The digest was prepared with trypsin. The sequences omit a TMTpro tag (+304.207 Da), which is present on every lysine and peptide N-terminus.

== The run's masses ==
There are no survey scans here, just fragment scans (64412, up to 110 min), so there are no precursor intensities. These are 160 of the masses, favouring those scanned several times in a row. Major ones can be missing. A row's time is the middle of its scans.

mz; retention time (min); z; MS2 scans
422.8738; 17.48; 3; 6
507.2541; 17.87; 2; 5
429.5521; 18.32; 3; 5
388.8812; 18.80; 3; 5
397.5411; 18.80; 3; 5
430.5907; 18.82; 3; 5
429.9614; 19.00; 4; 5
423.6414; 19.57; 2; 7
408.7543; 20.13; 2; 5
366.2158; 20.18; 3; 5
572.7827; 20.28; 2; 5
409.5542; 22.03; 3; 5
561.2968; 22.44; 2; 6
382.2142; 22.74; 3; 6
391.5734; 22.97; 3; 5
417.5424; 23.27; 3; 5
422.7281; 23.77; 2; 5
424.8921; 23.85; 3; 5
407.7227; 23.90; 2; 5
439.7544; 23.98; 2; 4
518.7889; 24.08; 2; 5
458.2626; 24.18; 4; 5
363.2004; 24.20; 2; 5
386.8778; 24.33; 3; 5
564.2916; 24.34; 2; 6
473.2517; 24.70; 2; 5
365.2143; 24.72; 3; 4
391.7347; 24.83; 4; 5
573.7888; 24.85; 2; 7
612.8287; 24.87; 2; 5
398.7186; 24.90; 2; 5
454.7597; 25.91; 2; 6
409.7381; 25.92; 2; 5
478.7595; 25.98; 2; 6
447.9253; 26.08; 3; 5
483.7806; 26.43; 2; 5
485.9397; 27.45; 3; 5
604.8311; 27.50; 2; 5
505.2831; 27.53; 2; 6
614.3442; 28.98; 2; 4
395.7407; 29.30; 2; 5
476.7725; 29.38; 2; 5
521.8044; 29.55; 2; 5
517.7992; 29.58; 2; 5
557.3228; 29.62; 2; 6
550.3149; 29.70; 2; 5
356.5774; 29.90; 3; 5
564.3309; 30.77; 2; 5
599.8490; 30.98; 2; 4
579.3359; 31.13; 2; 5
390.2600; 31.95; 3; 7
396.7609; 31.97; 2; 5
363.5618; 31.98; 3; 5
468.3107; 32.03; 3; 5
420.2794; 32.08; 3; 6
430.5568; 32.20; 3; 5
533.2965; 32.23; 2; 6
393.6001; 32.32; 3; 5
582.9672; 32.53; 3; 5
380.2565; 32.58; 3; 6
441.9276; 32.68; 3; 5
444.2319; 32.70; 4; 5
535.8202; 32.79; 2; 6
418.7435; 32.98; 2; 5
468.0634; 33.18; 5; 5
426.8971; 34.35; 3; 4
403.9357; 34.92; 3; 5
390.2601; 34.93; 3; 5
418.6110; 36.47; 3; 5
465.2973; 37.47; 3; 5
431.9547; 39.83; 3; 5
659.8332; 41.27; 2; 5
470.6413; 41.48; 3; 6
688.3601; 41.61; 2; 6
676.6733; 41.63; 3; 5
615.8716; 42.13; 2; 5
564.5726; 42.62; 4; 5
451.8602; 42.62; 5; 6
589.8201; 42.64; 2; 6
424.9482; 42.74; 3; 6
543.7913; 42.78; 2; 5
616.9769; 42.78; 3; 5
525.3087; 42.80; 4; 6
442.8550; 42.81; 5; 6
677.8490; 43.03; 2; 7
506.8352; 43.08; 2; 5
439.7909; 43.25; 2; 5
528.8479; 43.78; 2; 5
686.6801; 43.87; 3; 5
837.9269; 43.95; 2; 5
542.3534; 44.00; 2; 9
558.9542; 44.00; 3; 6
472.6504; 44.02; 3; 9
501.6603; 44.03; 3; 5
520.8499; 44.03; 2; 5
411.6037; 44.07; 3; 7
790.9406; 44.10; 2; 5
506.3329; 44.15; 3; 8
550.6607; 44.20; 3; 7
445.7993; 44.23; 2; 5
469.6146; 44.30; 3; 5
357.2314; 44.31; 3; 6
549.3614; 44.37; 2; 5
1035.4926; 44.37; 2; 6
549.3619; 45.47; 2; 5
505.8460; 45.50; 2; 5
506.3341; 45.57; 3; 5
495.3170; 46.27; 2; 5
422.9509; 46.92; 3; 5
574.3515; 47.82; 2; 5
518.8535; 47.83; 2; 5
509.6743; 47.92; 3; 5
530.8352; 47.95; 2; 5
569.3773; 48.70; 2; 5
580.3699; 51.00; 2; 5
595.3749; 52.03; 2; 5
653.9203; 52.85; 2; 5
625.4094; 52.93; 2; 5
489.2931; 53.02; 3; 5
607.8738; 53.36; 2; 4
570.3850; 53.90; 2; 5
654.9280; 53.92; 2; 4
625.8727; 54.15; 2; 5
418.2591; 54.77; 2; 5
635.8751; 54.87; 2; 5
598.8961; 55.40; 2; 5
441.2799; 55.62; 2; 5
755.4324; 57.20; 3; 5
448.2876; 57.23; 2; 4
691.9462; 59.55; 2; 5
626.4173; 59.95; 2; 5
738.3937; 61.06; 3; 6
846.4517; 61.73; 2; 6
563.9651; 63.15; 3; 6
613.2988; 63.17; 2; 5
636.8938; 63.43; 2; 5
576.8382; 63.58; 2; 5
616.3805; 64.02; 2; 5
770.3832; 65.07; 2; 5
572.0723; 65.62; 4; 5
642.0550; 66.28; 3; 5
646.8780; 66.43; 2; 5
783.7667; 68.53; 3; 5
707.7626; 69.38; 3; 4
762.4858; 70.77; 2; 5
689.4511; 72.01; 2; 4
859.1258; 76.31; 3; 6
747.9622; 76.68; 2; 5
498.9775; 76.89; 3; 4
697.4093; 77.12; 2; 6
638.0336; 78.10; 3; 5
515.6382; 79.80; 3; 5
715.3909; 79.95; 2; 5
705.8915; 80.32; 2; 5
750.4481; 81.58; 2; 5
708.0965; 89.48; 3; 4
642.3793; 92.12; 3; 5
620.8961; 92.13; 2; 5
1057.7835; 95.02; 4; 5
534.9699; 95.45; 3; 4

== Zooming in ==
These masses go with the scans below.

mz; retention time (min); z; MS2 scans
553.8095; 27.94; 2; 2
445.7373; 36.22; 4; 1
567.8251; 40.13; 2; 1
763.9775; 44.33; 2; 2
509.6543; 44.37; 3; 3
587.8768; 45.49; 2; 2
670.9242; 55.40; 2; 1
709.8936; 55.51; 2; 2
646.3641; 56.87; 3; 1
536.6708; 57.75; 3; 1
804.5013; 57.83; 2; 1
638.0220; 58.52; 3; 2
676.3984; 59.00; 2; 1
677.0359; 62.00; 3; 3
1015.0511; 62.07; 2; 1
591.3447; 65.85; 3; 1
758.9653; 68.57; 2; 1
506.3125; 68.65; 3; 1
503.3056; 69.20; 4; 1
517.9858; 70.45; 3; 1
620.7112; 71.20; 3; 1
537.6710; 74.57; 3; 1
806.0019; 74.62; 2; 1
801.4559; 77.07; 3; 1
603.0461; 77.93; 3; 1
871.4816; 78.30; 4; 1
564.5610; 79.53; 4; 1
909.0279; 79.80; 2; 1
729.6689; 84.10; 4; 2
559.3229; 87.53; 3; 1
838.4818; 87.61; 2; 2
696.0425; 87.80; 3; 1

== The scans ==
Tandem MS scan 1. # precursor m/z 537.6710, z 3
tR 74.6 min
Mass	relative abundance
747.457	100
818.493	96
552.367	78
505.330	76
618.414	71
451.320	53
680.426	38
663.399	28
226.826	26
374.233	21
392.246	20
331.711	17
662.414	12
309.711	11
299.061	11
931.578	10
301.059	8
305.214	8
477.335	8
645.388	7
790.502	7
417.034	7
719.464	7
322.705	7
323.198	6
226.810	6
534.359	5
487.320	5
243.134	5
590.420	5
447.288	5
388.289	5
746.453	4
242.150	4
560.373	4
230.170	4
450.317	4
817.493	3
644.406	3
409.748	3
Explained peaks: internal IQ = 242.150 | internal IE = 243.134 | whole tag = 305.214 | y3-18(2+) = 331.711 | b1 = 392.246 | y1 = 451.320 | a2 = 477.335 | b2-18 = 487.320 | b2 = 505.330 | y2-18 = 534.359 | y2 = 552.367 | a3 = 590.420 | b3 = 618.414 | y3-18 = 662.414 | y3-17 = 663.399 | y3 = 680.426 | a4 = 719.464 | b4 = 747.457 | a5 = 790.502 | b5 = 818.493 | b6 = 931.578
Plausible peptides: {"SIIEAIQTK": 0.99}

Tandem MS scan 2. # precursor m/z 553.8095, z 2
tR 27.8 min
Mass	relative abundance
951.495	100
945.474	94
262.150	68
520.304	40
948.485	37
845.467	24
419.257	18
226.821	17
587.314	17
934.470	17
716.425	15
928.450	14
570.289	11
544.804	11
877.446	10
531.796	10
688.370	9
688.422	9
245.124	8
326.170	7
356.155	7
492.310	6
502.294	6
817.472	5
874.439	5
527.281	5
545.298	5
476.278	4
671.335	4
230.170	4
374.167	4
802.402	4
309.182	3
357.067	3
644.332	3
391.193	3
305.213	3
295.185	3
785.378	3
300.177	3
Explained peaks: y2-17 = 245.124 | y2 = 262.150 | whole tag = 305.213 | internal PVE = 326.170 | y3-17 = 374.167 | y3 = 391.193 | b1 = 419.257 | a2 = 492.310 | b2-18 = 502.294 | b2 = 520.304 | parent-18(2+) = 544.804 | parent-17(2+) = 545.298 | y5-17 = 570.289 | y5 = 587.314 | y6-17 = 671.335 | b4 = 716.425 | a5 = 817.472 | b5 = 845.467
Plausible peptides: {"NTPVESR": 0.95}

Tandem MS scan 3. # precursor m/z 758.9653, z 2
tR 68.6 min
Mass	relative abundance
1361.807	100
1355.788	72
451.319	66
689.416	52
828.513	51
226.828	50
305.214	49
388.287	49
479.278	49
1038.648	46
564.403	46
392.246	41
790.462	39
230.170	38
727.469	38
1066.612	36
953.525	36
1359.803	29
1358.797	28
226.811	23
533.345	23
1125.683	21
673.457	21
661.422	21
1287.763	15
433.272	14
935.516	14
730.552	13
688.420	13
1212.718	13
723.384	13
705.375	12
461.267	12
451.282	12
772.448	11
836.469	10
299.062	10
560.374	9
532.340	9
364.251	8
Explained peaks: whole tag = 305.214 | a1 = 364.251 | b1 = 392.246 | a2 = 451.282 | y1 = 451.319 | b2-18 = 461.267 | b2 = 479.278 | y2 = 564.403 | a4 = 661.422 | b4 = 689.416 | y3 = 727.469 | b5-18 = 772.448 | b5 = 790.462 | y4 = 828.513 | b6-18 = 935.516 | b6 = 953.525 | y6 = 1038.648 | b7 = 1066.612 | y7 = 1125.683
Plausible peptides: {"SSPITYLK": 0.99}

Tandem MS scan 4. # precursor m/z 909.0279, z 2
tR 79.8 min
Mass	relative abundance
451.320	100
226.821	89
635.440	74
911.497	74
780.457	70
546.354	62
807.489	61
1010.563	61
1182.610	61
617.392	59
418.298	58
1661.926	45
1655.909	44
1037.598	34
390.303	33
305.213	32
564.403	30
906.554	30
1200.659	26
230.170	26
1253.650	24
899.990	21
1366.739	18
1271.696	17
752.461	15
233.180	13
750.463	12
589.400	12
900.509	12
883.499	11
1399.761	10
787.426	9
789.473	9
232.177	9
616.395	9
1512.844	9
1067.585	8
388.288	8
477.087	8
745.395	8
Explained peaks: whole tag = 305.213 | a1 = 390.303 | b1 = 418.298 | y1 = 451.320 | b2 = 546.354 | y2 = 564.403 | a3 = 589.400 | b3 = 617.392 | y3 = 635.440 | y4 = 750.463 | a4 = 752.461 | b4 = 780.457 | y5-18 = 789.473 | y5 = 807.489 | a5 = 883.499 | parent-17(2+) = 900.509 | y6 = 906.554 | b5 = 911.497 | b6 = 1010.563 | y7 = 1037.598 | b7 = 1067.585 | b8 = 1182.610 | y8 = 1200.659 | b9 = 1253.650 | y9 = 1271.696 | b10 = 1366.739 | y10 = 1399.761
Plausible peptides: {"LQAYMVGDALK": 0.99}

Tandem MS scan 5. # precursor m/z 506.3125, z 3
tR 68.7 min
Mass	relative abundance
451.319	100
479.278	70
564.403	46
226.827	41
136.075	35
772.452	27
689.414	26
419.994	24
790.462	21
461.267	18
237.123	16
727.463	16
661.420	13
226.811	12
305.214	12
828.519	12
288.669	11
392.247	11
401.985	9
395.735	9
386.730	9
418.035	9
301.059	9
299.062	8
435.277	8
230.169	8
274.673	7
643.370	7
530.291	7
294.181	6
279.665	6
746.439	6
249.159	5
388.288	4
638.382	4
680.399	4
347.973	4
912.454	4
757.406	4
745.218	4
Same neutral mass as scan 3, at another charge and at about the same time. Recurring here: scan 3's b1, b2, b4, b5, y1, y2, y3 and y4.
Explained peaks: Imm-Y = 136.075 | whole tag = 305.214 | b1 = 392.247 | y1 = 451.319 | b2-18 = 461.267 | b2 = 479.278 | y2 = 564.403 | a4 = 661.420 | b4 = 689.414 | y3 = 727.463 | b5-18 = 772.452 | b5 = 790.462 | y4 = 828.519
Plausible peptides: {"SSPITYLK": 0.99}

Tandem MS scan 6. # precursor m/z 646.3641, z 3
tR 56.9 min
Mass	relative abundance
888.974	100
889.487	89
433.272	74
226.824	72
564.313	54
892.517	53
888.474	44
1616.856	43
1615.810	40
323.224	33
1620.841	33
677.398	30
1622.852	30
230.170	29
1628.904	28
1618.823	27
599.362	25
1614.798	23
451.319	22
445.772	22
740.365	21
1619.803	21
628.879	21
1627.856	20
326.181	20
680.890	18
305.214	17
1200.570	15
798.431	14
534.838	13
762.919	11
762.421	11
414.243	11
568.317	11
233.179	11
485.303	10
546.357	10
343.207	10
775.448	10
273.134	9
Explained peaks: whole tag = 305.214 | y3-17 = 326.181 | y3 = 343.207 | y4 = 414.243 | b3(2+) = 485.303 | b4(2+) = 534.838 | b5(2+) = 599.362 | b6(2+) = 680.890 | y6 = 740.365 | b7(2+) = 762.421 | b7(2+) isotope = 762.919 | y10 = 1200.570
Plausible peptides: {"KMTVEYYAPAR": 0.90}

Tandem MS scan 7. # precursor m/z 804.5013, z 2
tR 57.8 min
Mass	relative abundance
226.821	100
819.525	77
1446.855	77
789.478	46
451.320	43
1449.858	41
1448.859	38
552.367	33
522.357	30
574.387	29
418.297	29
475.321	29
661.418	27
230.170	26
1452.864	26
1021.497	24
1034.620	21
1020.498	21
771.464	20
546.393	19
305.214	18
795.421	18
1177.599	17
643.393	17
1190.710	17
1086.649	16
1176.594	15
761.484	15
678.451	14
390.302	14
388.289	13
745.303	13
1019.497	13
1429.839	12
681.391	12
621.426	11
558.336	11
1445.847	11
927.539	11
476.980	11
Explained peaks: whole tag = 305.214 | a1 = 390.302 | b1 = 418.297 | y1 = 451.320 | b2 = 475.321 | y2 = 522.357 | a3 = 546.393 | y8-18(2+) = 558.336 | b3 = 574.387 | y3 = 621.426 | b4 = 661.418 | a5 = 761.484 | b5-18 = 771.464 | b5 = 789.478 | y5 = 819.525 | y7 = 1034.620 | b8 = 1086.649 | y9 = 1190.710
Plausible peptides: {"LGVSQPTVAK": 0.99}

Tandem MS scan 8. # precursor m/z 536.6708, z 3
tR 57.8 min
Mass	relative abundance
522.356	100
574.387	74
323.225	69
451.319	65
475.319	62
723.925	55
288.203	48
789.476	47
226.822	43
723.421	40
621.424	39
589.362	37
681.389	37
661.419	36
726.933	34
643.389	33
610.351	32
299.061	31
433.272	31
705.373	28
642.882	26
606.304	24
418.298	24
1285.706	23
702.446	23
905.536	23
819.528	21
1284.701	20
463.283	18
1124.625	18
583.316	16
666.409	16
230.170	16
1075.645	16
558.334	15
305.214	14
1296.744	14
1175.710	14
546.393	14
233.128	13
Same neutral mass as scan 7, in a different charge state and at about the same time. Shared peaks include scan 7's b2, b3, b4, b5, y1, y2, y3 and y5.
Explained peaks: whole tag = 305.214 | b1 = 418.298 | y1 = 451.319 | b2 = 475.319 | y2 = 522.356 | a3 = 546.393 | y8-18(2+) = 558.334 | b3 = 574.387 | y3 = 621.424 | b4 = 661.419 | b5 = 789.476 | y5 = 819.528
Plausible peptides: {"LGVSQPTVAK": 0.99}

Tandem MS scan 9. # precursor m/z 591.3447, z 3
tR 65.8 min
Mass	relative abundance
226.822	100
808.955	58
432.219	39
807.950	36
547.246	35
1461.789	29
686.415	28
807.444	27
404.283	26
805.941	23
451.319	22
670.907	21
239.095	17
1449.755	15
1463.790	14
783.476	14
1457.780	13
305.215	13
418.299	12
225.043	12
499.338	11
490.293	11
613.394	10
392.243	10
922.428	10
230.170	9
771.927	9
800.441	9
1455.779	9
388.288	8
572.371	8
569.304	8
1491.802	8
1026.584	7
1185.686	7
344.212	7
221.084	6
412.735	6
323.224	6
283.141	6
Explained peaks: whole tag = 305.215 | b1 = 418.299 | y3 = 432.219 | b3(2+) = 499.338 | y4 = 547.246 | b5(2+) = 613.394 | b6(2+) = 670.907 | y7 = 922.428
Plausible peptides: {"LKFLDDQER": 0.98}

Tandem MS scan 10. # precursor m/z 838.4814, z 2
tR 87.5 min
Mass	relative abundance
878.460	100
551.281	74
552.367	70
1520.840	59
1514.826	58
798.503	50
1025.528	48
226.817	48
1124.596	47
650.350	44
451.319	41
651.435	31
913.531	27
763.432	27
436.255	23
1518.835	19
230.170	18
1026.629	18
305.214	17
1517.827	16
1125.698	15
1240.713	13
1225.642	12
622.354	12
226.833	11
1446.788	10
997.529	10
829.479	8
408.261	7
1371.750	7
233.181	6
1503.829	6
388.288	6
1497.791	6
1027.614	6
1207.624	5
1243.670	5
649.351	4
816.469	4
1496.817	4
Explained peaks: whole tag = 305.214 | a1 = 408.261 | b1 = 436.255 | y1 = 451.319 | b2 = 551.281 | y2 = 552.367 | a3 = 622.354 | b3 = 650.350 | y3 = 651.435 | b4 = 763.432 | y4 = 798.503 | parent-18(2+) = 829.479 | b5 = 878.460 | y5 = 913.531 | a6 = 997.529 | b6 = 1025.528 | b7 = 1124.596 | b8-18 = 1207.624 | b8 = 1225.642 | y8 = 1240.713
Plausible peptides: {"MDVLDFVTK": 0.99}

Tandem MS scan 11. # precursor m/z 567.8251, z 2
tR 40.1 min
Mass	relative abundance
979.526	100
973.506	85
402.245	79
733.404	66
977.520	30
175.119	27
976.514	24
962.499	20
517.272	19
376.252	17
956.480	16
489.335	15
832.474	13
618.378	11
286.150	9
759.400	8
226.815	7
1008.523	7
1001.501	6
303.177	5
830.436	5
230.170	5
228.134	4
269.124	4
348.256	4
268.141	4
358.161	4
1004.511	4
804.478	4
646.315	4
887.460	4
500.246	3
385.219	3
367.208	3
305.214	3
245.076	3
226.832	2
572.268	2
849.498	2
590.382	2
Explained peaks: y1 = 175.119 | internal VQ = 228.134 | internal ED = 245.076 | y2-17 = 286.150 | y2 = 303.177 | whole tag = 305.214 | a1 = 348.256 | internal IED = 358.161 | b1 = 376.252 | y3-17 = 385.219 | y3 = 402.245 | b2 = 489.335 | y4-17 = 500.246 | y4 = 517.272 | a3 = 590.382 | b3 = 618.378 | y5 = 646.315 | b4 = 733.404 | y6 = 759.400 | a5 = 804.478 | b5 = 832.474
Plausible peptides: {"AIEDVQR": 0.99}

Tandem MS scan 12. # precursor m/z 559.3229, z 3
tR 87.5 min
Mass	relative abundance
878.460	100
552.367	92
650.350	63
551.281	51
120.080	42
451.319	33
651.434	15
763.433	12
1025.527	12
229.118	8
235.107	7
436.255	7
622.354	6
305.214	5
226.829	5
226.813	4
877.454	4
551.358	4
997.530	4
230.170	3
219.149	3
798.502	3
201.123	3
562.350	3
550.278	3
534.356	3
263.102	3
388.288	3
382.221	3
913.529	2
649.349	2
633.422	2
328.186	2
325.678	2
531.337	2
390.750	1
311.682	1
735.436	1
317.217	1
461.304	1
The same neutral mass as scan 10, at another charge and at about the same time. Shared peaks include scan 10's b4, b5, b6, y1, y2, y3, y4 and y5.
Explained peaks: Imm-F = 120.080 | internal VT = 201.123 | internal LD = 229.118 | internal DF-28 = 235.107 | internal DF = 263.102 | whole tag = 305.214 | y3-18(2+) = 317.217 | internal DVL = 328.186 | y4-18(2+) = 390.750 | b1 = 436.255 | y1 = 451.319 | y2-18 = 534.356 | b2 = 551.281 | y2 = 552.367 | a3 = 622.354 | y3-18 = 633.422 | b3 = 650.350 | y3 = 651.434 | a4 = 735.436 | b4 = 763.433 | y4 = 798.502 | b5 = 878.460 | y5 = 913.529 | a6 = 997.530 | b6 = 1025.527
Plausible peptides: {"MDVLDFVTK": 0.99}

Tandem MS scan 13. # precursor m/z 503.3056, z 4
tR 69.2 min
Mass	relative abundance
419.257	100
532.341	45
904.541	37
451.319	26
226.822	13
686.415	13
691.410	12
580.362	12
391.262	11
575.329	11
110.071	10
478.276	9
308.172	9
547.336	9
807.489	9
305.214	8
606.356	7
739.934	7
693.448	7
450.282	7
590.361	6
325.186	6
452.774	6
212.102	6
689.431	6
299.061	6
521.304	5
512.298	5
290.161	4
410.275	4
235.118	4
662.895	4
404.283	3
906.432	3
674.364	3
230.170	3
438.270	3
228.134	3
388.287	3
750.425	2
Explained peaks: Imm-H = 110.071 | internal PN = 212.102 | internal NL = 228.134 | internal HP = 235.118 | whole tag = 305.214 | internal GLH = 308.172 | internal PNL = 325.186 | a1 = 391.262 | b1 = 419.257 | internal PGIGL = 438.270 | y1 = 451.319 | y5(2+) = 452.774 | y6-18(2+) = 512.298 | y6(2+) = 521.304 | b2 = 532.341 | internal PGIGLH = 575.329 | y2 = 580.362 | y8(2+) = 606.356 | y9(2+) = 662.895 | b4 = 686.415 | y10(2+) = 691.410 | y3 = 693.448 | y11(2+) = 739.934 | y4 = 807.489 | y5 = 904.541
Plausible peptides: {"NLPGIGLHPNLEK": 0.99}

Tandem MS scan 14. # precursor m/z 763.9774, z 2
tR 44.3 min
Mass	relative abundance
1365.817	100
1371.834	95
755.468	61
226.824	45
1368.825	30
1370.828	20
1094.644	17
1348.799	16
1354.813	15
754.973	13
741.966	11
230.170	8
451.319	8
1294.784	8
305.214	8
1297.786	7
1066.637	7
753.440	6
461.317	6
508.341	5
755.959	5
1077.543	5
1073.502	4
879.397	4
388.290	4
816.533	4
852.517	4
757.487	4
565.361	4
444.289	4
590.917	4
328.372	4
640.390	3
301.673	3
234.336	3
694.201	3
Explained peaks: whole tag = 305.214 | y1 = 451.319 | b1 = 461.317 | y2 = 508.341 | y3 = 565.361 | y5 = 753.440 | parent-18(2+) = 754.973 | parent-17(2+) = 755.468 | b4-17 = 757.487 | y6 = 852.517 | y8 = 1066.637
Plausible peptides: {"RLTVSTGGK": 0.99}

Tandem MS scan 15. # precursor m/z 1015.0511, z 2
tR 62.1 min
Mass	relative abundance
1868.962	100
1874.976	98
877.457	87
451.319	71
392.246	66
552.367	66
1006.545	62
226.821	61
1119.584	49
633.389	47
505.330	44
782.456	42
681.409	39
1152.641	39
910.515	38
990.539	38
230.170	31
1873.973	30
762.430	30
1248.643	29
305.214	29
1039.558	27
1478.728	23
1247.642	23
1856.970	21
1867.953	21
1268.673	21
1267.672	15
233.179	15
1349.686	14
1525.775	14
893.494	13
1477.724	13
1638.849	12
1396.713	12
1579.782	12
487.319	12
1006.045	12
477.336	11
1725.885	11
Explained peaks: whole tag = 305.214 | b1 = 392.246 | y1 = 451.319 | a2 = 477.336 | b2-18 = 487.319 | b2 = 505.330 | y2 = 552.367 | b3 = 633.389 | y3 = 681.409 | b4 = 762.430 | y4 = 782.456 | b5 = 877.457 | y5-17 = 893.494 | y5 = 910.515 | b6 = 990.539 | parent-18(2+) = 1006.045 | parent-17(2+) = 1006.545 | y6 = 1039.558 | b7 = 1119.584 | y7 = 1152.641 | b8 = 1247.642 | b8 isotope = 1248.643 | y8 = 1267.672 | y8 isotope = 1268.673 | y9 = 1396.713 | b10 = 1477.724 | b10 isotope = 1478.728
Plausible peptides: {"SIQEDLEQTETK": 0.99}

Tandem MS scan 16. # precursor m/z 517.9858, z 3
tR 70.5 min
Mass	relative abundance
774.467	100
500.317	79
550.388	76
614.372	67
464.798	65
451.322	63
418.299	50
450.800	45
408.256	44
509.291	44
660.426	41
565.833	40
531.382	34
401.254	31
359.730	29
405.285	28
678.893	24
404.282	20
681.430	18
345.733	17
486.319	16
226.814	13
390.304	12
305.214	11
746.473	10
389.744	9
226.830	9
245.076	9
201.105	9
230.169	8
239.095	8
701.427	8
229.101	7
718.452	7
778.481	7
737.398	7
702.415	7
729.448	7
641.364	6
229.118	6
Explained peaks: whole tag = 305.214 | y4(2+) = 389.744 | a1 = 390.304 | b1 = 418.299 | y1 = 451.322 | b2 = 531.382 | y2 = 550.388 | b3 = 660.426 | y3 = 681.430 | a4 = 746.473 | b4 = 774.467 | y4 = 778.481
Plausible peptides: {"IIENPMVK": 0.99}

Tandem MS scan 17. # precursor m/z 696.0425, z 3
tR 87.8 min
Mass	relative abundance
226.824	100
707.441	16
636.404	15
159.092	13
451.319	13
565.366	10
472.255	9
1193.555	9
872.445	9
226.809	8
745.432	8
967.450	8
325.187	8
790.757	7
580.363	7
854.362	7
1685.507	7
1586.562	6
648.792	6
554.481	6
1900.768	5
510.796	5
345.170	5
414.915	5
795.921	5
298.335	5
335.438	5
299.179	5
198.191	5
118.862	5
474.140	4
Explained peaks: nothing assigned
Plausible peptides: not identified

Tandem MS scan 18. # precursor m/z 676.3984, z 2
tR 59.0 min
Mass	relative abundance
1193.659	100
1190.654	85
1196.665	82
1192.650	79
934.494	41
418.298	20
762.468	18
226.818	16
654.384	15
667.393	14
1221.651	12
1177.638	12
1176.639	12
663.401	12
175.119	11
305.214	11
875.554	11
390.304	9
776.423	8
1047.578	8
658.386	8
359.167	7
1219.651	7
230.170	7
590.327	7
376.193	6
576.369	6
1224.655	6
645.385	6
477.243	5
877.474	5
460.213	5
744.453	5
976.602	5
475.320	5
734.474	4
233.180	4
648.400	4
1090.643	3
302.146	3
Explained peaks: y1 = 175.119 | y3-17 = 302.146 | whole tag = 305.214 | y4-17 = 359.167 | y4 = 376.193 | a1 = 390.304 | b1 = 418.298 | y5-17 = 460.213 | b2 = 475.320 | y5 = 477.243 | b3 = 576.369 | y6 = 590.327 | b4-18 = 645.385 | b4 = 663.401 | parent-18(2+) = 667.393 | a5 = 734.474 | b5-18 = 744.453 | b5 = 762.468 | y8 = 776.423 | b6 = 875.554 | y9 = 877.474 | y10 = 934.494 | b7 = 976.602 | b9 = 1090.643
Plausible peptides: {"LGTSVLTGGSR": 0.99}

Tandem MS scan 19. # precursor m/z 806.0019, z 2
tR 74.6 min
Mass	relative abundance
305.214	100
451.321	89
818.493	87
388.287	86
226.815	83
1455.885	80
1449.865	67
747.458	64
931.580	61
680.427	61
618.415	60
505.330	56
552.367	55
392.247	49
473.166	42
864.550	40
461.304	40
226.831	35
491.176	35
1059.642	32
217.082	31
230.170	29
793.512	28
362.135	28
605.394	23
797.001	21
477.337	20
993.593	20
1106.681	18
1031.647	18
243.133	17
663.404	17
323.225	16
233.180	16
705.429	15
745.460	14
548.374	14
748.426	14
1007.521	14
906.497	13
The same neutral mass as scan 1, at another charge and at about the same time. Recurring here: that scan's b2, b3, b4, b5, b6, y1, y2 and y3.
Explained peaks: internal IE = 243.133 | whole tag = 305.214 | b1 = 392.247 | y1 = 451.321 | a2 = 477.337 | b2 = 505.330 | y2 = 552.367 | b3 = 618.415 | y3-17 = 663.404 | y3 = 680.427 | b4 = 747.458 | y4 = 793.512 | parent-18(2+) = 797.001 | b5 = 818.493 | y5 = 864.550 | b6 = 931.580 | y6 = 993.593 | a7 = 1031.647 | b7 = 1059.642 | y7 = 1106.681
Plausible peptides: {"SIIEAIQTK": 0.99}

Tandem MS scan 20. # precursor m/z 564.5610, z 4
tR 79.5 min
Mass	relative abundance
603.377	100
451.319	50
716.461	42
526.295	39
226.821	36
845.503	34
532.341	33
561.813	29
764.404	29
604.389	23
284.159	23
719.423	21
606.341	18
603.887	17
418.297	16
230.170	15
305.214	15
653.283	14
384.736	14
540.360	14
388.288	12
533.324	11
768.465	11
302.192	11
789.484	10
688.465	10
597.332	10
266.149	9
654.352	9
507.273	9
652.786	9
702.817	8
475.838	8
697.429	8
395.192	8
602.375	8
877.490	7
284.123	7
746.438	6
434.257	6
Explained peaks: internal PAD = 284.123 | whole tag = 305.214 | b5(2+) = 384.736 | b8(2+) = 526.295 | b9(2+) = 561.813 | b10(2+) = 597.332 | b11(2+) = 654.352 | b4 = 697.429 | y7 = 764.404 | b5 = 768.465 | y8 = 877.490
Plausible peptides: {"HVGVAPADAANALGSFINAR": 0.90}

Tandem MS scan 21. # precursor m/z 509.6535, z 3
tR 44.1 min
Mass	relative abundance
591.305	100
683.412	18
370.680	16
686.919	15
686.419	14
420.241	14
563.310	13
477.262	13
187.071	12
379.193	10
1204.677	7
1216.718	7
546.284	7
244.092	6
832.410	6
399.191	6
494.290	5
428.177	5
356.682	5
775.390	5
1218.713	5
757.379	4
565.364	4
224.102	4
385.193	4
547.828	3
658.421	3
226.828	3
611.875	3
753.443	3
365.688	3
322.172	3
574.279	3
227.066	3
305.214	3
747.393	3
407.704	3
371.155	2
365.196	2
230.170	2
Explained peaks: whole tag = 305.214 | y3 = 565.364 | b3-17 = 658.421 | y5 = 753.443
Plausible peptides: {"RLTVSTGGK": 0.90}

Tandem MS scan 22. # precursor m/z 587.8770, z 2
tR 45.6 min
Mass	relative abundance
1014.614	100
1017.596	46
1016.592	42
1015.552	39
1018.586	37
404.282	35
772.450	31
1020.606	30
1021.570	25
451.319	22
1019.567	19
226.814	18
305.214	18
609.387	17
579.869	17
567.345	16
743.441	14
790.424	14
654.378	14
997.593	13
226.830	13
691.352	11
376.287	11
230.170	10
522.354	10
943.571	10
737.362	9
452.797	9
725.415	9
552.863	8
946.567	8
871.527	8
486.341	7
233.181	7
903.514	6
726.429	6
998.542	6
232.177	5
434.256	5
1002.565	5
Explained peaks: nothing assigned
Plausible peptides: unknown

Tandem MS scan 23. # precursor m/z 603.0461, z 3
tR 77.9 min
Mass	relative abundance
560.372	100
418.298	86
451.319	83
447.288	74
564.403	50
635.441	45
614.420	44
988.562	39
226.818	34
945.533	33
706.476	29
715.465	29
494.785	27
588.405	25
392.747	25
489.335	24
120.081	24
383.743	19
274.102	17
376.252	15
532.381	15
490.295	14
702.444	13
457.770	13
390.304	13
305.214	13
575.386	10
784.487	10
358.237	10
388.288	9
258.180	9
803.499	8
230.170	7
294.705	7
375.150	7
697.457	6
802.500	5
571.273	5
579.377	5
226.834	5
Explained peaks: internal SEG = 274.102 | whole tag = 305.214 | internal TSEG = 375.150 | a1 = 390.304 | b1 = 418.298 | y1 = 451.319 | y2 = 564.403 | internal PVTSEG = 571.273 | b3 = 614.420 | y3 = 635.441 | b4-18 = 697.457 | y4 = 706.476 | b4 = 715.465 | b5-18 = 784.487 | b5 = 802.500 | b7 = 988.562
Plausible peptides: {"IPVTSEGLAAIK": 0.99}

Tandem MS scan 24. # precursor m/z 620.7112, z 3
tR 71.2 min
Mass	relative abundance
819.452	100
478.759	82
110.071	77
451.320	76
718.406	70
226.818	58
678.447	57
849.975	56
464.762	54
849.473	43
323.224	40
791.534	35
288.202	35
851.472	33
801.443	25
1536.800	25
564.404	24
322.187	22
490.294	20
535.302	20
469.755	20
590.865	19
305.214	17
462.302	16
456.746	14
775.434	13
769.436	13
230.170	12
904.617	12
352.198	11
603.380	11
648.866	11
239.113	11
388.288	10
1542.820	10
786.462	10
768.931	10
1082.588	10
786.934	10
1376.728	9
Explained peaks: Imm-H = 110.071 | internal TH = 239.113 | whole tag = 305.214 | internal THL = 352.198 | y1 = 451.320 | a2 = 462.302 | b6-18(2+) = 469.755 | b6(2+) = 478.759 | b2 = 490.294 | b7(2+) = 535.302 | y2 = 564.404 | b3 = 603.380 | b9(2+) = 648.866 | y3 = 678.447 | b4 = 718.406 | y4 = 791.534 | b5-18 = 801.443 | b5 = 819.452 | y5 = 904.617
Plausible peptides: {"NALDTHLLNIK": 0.99}

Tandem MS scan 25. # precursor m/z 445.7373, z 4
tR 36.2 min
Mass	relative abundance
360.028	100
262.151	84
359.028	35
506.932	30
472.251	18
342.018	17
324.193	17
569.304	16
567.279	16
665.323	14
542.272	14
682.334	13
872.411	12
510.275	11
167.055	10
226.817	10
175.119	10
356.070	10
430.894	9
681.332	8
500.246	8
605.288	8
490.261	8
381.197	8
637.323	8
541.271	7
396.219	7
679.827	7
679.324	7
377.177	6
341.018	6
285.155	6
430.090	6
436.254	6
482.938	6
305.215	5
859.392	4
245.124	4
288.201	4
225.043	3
Explained peaks: y1 = 175.119 | y2-17 = 245.124 | y2 = 262.151 | whole tag = 305.215 | b3(2+) = 324.193 | y3 = 377.177 | y6(2+) = 381.197 | b5(2+) = 396.219 | b9(3+) = 430.894 | y4-18 = 472.251 | y4 = 490.261 | internal LDRD = 500.246 | b11(3+) = 506.932 | b7(2+) = 510.275 | y10(2+) = 567.279 | y5 = 605.288 | b9-17(2+) = 637.323 | y7-17 = 859.392
Plausible peptides: {"RADGSLDRDLDSR": 0.99}

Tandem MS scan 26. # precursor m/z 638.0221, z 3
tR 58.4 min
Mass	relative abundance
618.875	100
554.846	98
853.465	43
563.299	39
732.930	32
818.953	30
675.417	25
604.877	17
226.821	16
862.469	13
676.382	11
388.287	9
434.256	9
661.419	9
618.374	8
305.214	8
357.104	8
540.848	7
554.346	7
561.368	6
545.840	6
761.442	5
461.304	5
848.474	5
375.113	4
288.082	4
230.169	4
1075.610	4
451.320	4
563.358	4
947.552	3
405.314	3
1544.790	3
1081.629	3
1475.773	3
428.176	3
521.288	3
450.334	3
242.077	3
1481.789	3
Explained peaks: internal DGD = 288.082 | whole tag = 305.214 | internal DGDS = 375.113 | b1 = 434.256 | b4-18(2+) = 545.840 | b4(2+) = 554.846 | internal KQ = 561.368 | b2 = 563.299 | b5(2+) = 618.875 | b6(2+) = 675.417 | b3 = 676.382 | b7(2+) = 732.930 | b8(2+) = 761.442 | b9(2+) = 818.953 | b10-18(2+) = 853.465 | b10(2+) = 862.469
Plausible peptides: {"EEIKQIDGDSVA": 0.99}

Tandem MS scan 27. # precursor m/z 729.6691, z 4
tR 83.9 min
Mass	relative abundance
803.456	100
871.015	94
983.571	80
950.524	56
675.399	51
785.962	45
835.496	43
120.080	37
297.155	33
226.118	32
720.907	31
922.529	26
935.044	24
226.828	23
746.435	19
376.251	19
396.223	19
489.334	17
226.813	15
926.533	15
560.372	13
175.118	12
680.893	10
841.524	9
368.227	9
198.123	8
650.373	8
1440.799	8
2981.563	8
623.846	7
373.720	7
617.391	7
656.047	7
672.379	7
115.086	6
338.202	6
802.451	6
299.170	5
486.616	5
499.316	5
Explained peaks: Imm-F = 120.080 | y1 = 175.118 | internal PQ-28 = 198.123 | internal PQ = 226.118 | internal PQA = 297.155 | internal QAV = 299.170 | b1 = 376.251 | internal PQAV = 396.223 | y12(3+) = 486.616 | b2 = 489.334 | y8(2+) = 499.316 | b3 = 560.372 | y17(3+) = 656.047 | y11-17(2+) = 672.379 | b4 = 675.399 | y11(2+) = 680.893 | y12-17(2+) = 720.907 | b5 = 746.435 | y13(2+) = 785.962 | b6 = 803.456 | y14(2+) = 835.496 | y7 = 841.524 | y15(2+) = 871.015 | a7 = 922.529 | y16-17(2+) = 926.533 | y16(2+) = 935.044 | b7 = 950.524 | y17(2+) = 983.571
Plausible peptides: {"ALADAGFPQAVIPPHERPFIPVLR": 0.98}

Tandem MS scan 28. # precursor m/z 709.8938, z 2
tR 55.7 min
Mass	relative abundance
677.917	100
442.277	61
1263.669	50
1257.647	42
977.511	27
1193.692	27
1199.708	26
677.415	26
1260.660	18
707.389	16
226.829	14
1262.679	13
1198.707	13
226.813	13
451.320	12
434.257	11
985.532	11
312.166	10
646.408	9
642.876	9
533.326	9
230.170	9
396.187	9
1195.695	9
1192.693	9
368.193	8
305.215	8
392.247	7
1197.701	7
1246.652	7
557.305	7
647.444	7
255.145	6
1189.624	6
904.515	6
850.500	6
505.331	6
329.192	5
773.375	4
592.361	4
Explained peaks: y2-17 = 255.145 | whole tag = 305.215 | y3-17 = 312.166 | y3 = 329.192 | b1 = 434.257 | y4 = 442.277 | a2 = 505.331 | b2 = 533.326 | y5 = 557.305 | b3 = 646.408 | y7 = 773.375 | b6 = 977.511 | y9 = 985.532
Plausible peptides: {"EVISEDIGPR": 0.99}

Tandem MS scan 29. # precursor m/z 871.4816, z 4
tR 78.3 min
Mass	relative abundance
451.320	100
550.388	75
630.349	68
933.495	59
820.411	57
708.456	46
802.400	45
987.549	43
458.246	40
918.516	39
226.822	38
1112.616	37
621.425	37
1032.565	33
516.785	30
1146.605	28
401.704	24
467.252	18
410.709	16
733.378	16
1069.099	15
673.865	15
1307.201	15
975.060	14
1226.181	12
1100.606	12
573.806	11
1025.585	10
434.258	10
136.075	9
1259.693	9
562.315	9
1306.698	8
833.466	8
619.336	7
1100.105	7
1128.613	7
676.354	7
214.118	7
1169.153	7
Explained peaks: Imm-Y = 136.075 | internal VN = 214.118 | b1 = 434.258 | y1 = 451.320 | y2 = 550.388 | b2 = 562.315 | b3 = 619.336 | y3 = 621.425 | b4 = 676.354 | y4 = 708.456 | b5 = 733.378 | b6-18 = 802.400 | b6 = 820.411 | y13(2+) = 833.466 | y15(2+) = 918.516 | b7 = 933.495 | y16(2+) = 975.060 | b17(2+) = 987.549 | y17(2+) = 1025.585 | b8 = 1032.565 | y18(2+) = 1069.099 | b19(2+) = 1100.105 | b19(2+) isotope = 1100.606 | y19(2+) = 1112.616 | b20(2+) = 1128.613 | b9 = 1146.605 | y20(2+) = 1169.153 | y21(2+) = 1226.181 | b10 = 1259.693 | b24(2+) = 1306.698 | b24(2+) isotope = 1307.201
Plausible peptides: {"EQGGGSIVNISSTLGLRPQGPTSAYSAVK": 0.99}

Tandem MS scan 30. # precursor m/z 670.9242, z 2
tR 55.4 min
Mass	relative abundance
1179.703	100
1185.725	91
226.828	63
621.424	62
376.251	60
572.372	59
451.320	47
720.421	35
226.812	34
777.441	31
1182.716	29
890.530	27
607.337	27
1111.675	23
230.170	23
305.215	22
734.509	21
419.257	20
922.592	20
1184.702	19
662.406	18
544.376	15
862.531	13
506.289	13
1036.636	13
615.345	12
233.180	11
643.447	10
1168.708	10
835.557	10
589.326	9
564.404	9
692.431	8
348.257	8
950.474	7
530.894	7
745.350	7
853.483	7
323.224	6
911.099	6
Explained peaks: whole tag = 305.215 | b1 = 419.257 | y1 = 451.320 | b2 = 506.289 | y2 = 564.404 | b3-18 = 589.326 | b3 = 607.337 | y3 = 621.424 | parent-17(2+) = 662.406 | b4 = 720.421 | y4 = 734.509 | b5 = 777.441 | y5 = 835.557 | a6 = 862.531 | b6 = 890.530 | y6 = 922.592
Plausible peptides: {"NSTLGLK": 0.99}

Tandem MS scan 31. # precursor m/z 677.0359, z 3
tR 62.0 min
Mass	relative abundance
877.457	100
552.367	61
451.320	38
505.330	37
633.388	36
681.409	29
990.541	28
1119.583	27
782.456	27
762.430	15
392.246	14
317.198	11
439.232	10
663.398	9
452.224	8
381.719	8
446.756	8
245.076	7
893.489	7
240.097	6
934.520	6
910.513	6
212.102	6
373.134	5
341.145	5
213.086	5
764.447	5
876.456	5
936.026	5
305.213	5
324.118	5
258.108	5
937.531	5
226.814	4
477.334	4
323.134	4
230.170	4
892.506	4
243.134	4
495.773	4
The same neutral mass as scan 15, at another charge and at about the same time. The peaks in common include scan 15's b5, b6, b7, y1, y2, y3, y4 and y5.
Explained peaks: internal QE-18 = 240.097 | internal LE = 243.134 | internal ED = 245.076 | internal QE = 258.108 | whole tag = 305.213 | internal QED = 373.134 | b1 = 392.246 | y5-18(2+) = 446.756 | y1 = 451.320 | a2 = 477.334 | b2 = 505.330 | y2 = 552.367 | b3 = 633.388 | y3-18 = 663.398 | y3 = 681.409 | b4 = 762.430 | y4-18 = 764.447 | y4 = 782.456 | b5 = 877.457 | y5-18 = 892.506 | y5-17 = 893.489 | y5 = 910.513 | b6 = 990.541 | b7 = 1119.583
Plausible peptides: {"SIQEDLEQTETK": 0.99}

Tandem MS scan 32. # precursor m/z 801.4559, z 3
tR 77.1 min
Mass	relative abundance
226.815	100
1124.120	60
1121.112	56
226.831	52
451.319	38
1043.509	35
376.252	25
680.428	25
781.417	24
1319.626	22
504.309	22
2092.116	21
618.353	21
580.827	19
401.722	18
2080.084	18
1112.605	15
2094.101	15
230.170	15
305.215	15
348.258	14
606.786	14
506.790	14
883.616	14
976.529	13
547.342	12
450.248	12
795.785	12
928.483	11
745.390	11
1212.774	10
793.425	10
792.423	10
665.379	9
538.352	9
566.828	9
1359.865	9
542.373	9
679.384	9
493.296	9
Explained peaks: whole tag = 305.215 | a1 = 348.258 | b1 = 376.252 | y1 = 451.319 | b2 = 504.309 | y4(2+) = 542.373 | b3 = 618.353 | y6(2+) = 680.428 | b4 = 781.417 | parent-17(3+) = 795.785 | y2 = 883.616 | b5 = 928.483 | b11(2+) = 976.529 | b6 = 1043.509 | y5 = 1212.774 | b8 = 1319.626 | y6 = 1359.865
Plausible peptides: {"AQNYFDFESLKK": 0.99}

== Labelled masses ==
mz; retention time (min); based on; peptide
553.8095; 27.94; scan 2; NTPVESR
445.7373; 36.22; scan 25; RADGSLDRDLDSR
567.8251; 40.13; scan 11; AIEDVQR
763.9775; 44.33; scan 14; RLTVSTGGK
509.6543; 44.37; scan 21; RLTVSTGGK
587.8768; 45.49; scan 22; unlabelled
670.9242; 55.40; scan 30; NSTLGLK
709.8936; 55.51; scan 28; EVISEDIGPR
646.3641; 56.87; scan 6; KMTVEYYAPAR
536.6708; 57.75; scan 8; LGVSQPTVAK
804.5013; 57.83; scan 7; LGVSQPTVAK
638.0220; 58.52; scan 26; EEIKQIDGDSVA
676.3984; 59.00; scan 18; LGTSVLTGGSR
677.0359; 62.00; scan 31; SIQEDLEQTETK
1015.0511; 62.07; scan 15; SIQEDLEQTETK
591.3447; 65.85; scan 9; LKFLDDQER
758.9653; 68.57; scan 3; SSPITYLK
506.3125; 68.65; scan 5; SSPITYLK
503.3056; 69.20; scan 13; NLPGIGLHPNLEK
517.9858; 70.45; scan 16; IIENPMVK
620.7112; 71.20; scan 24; NALDTHLLNIK
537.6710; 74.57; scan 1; SIIEAIQTK
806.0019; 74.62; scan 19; SIIEAIQTK
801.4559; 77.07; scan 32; AQNYFDFESLKK
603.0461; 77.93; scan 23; IPVTSEGLAAIK
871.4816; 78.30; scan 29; EQGGGSIVNISSTLGLRPQGPTSAYSAVK
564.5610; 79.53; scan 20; HVGVAPADAANALGSFINAR
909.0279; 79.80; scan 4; LQAYMVGDALK
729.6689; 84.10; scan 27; ALADAGFPQAVIPPHERPFIPVLR
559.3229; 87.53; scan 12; MDVLDFVTK
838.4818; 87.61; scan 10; MDVLDFVTK
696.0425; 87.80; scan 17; unlabelled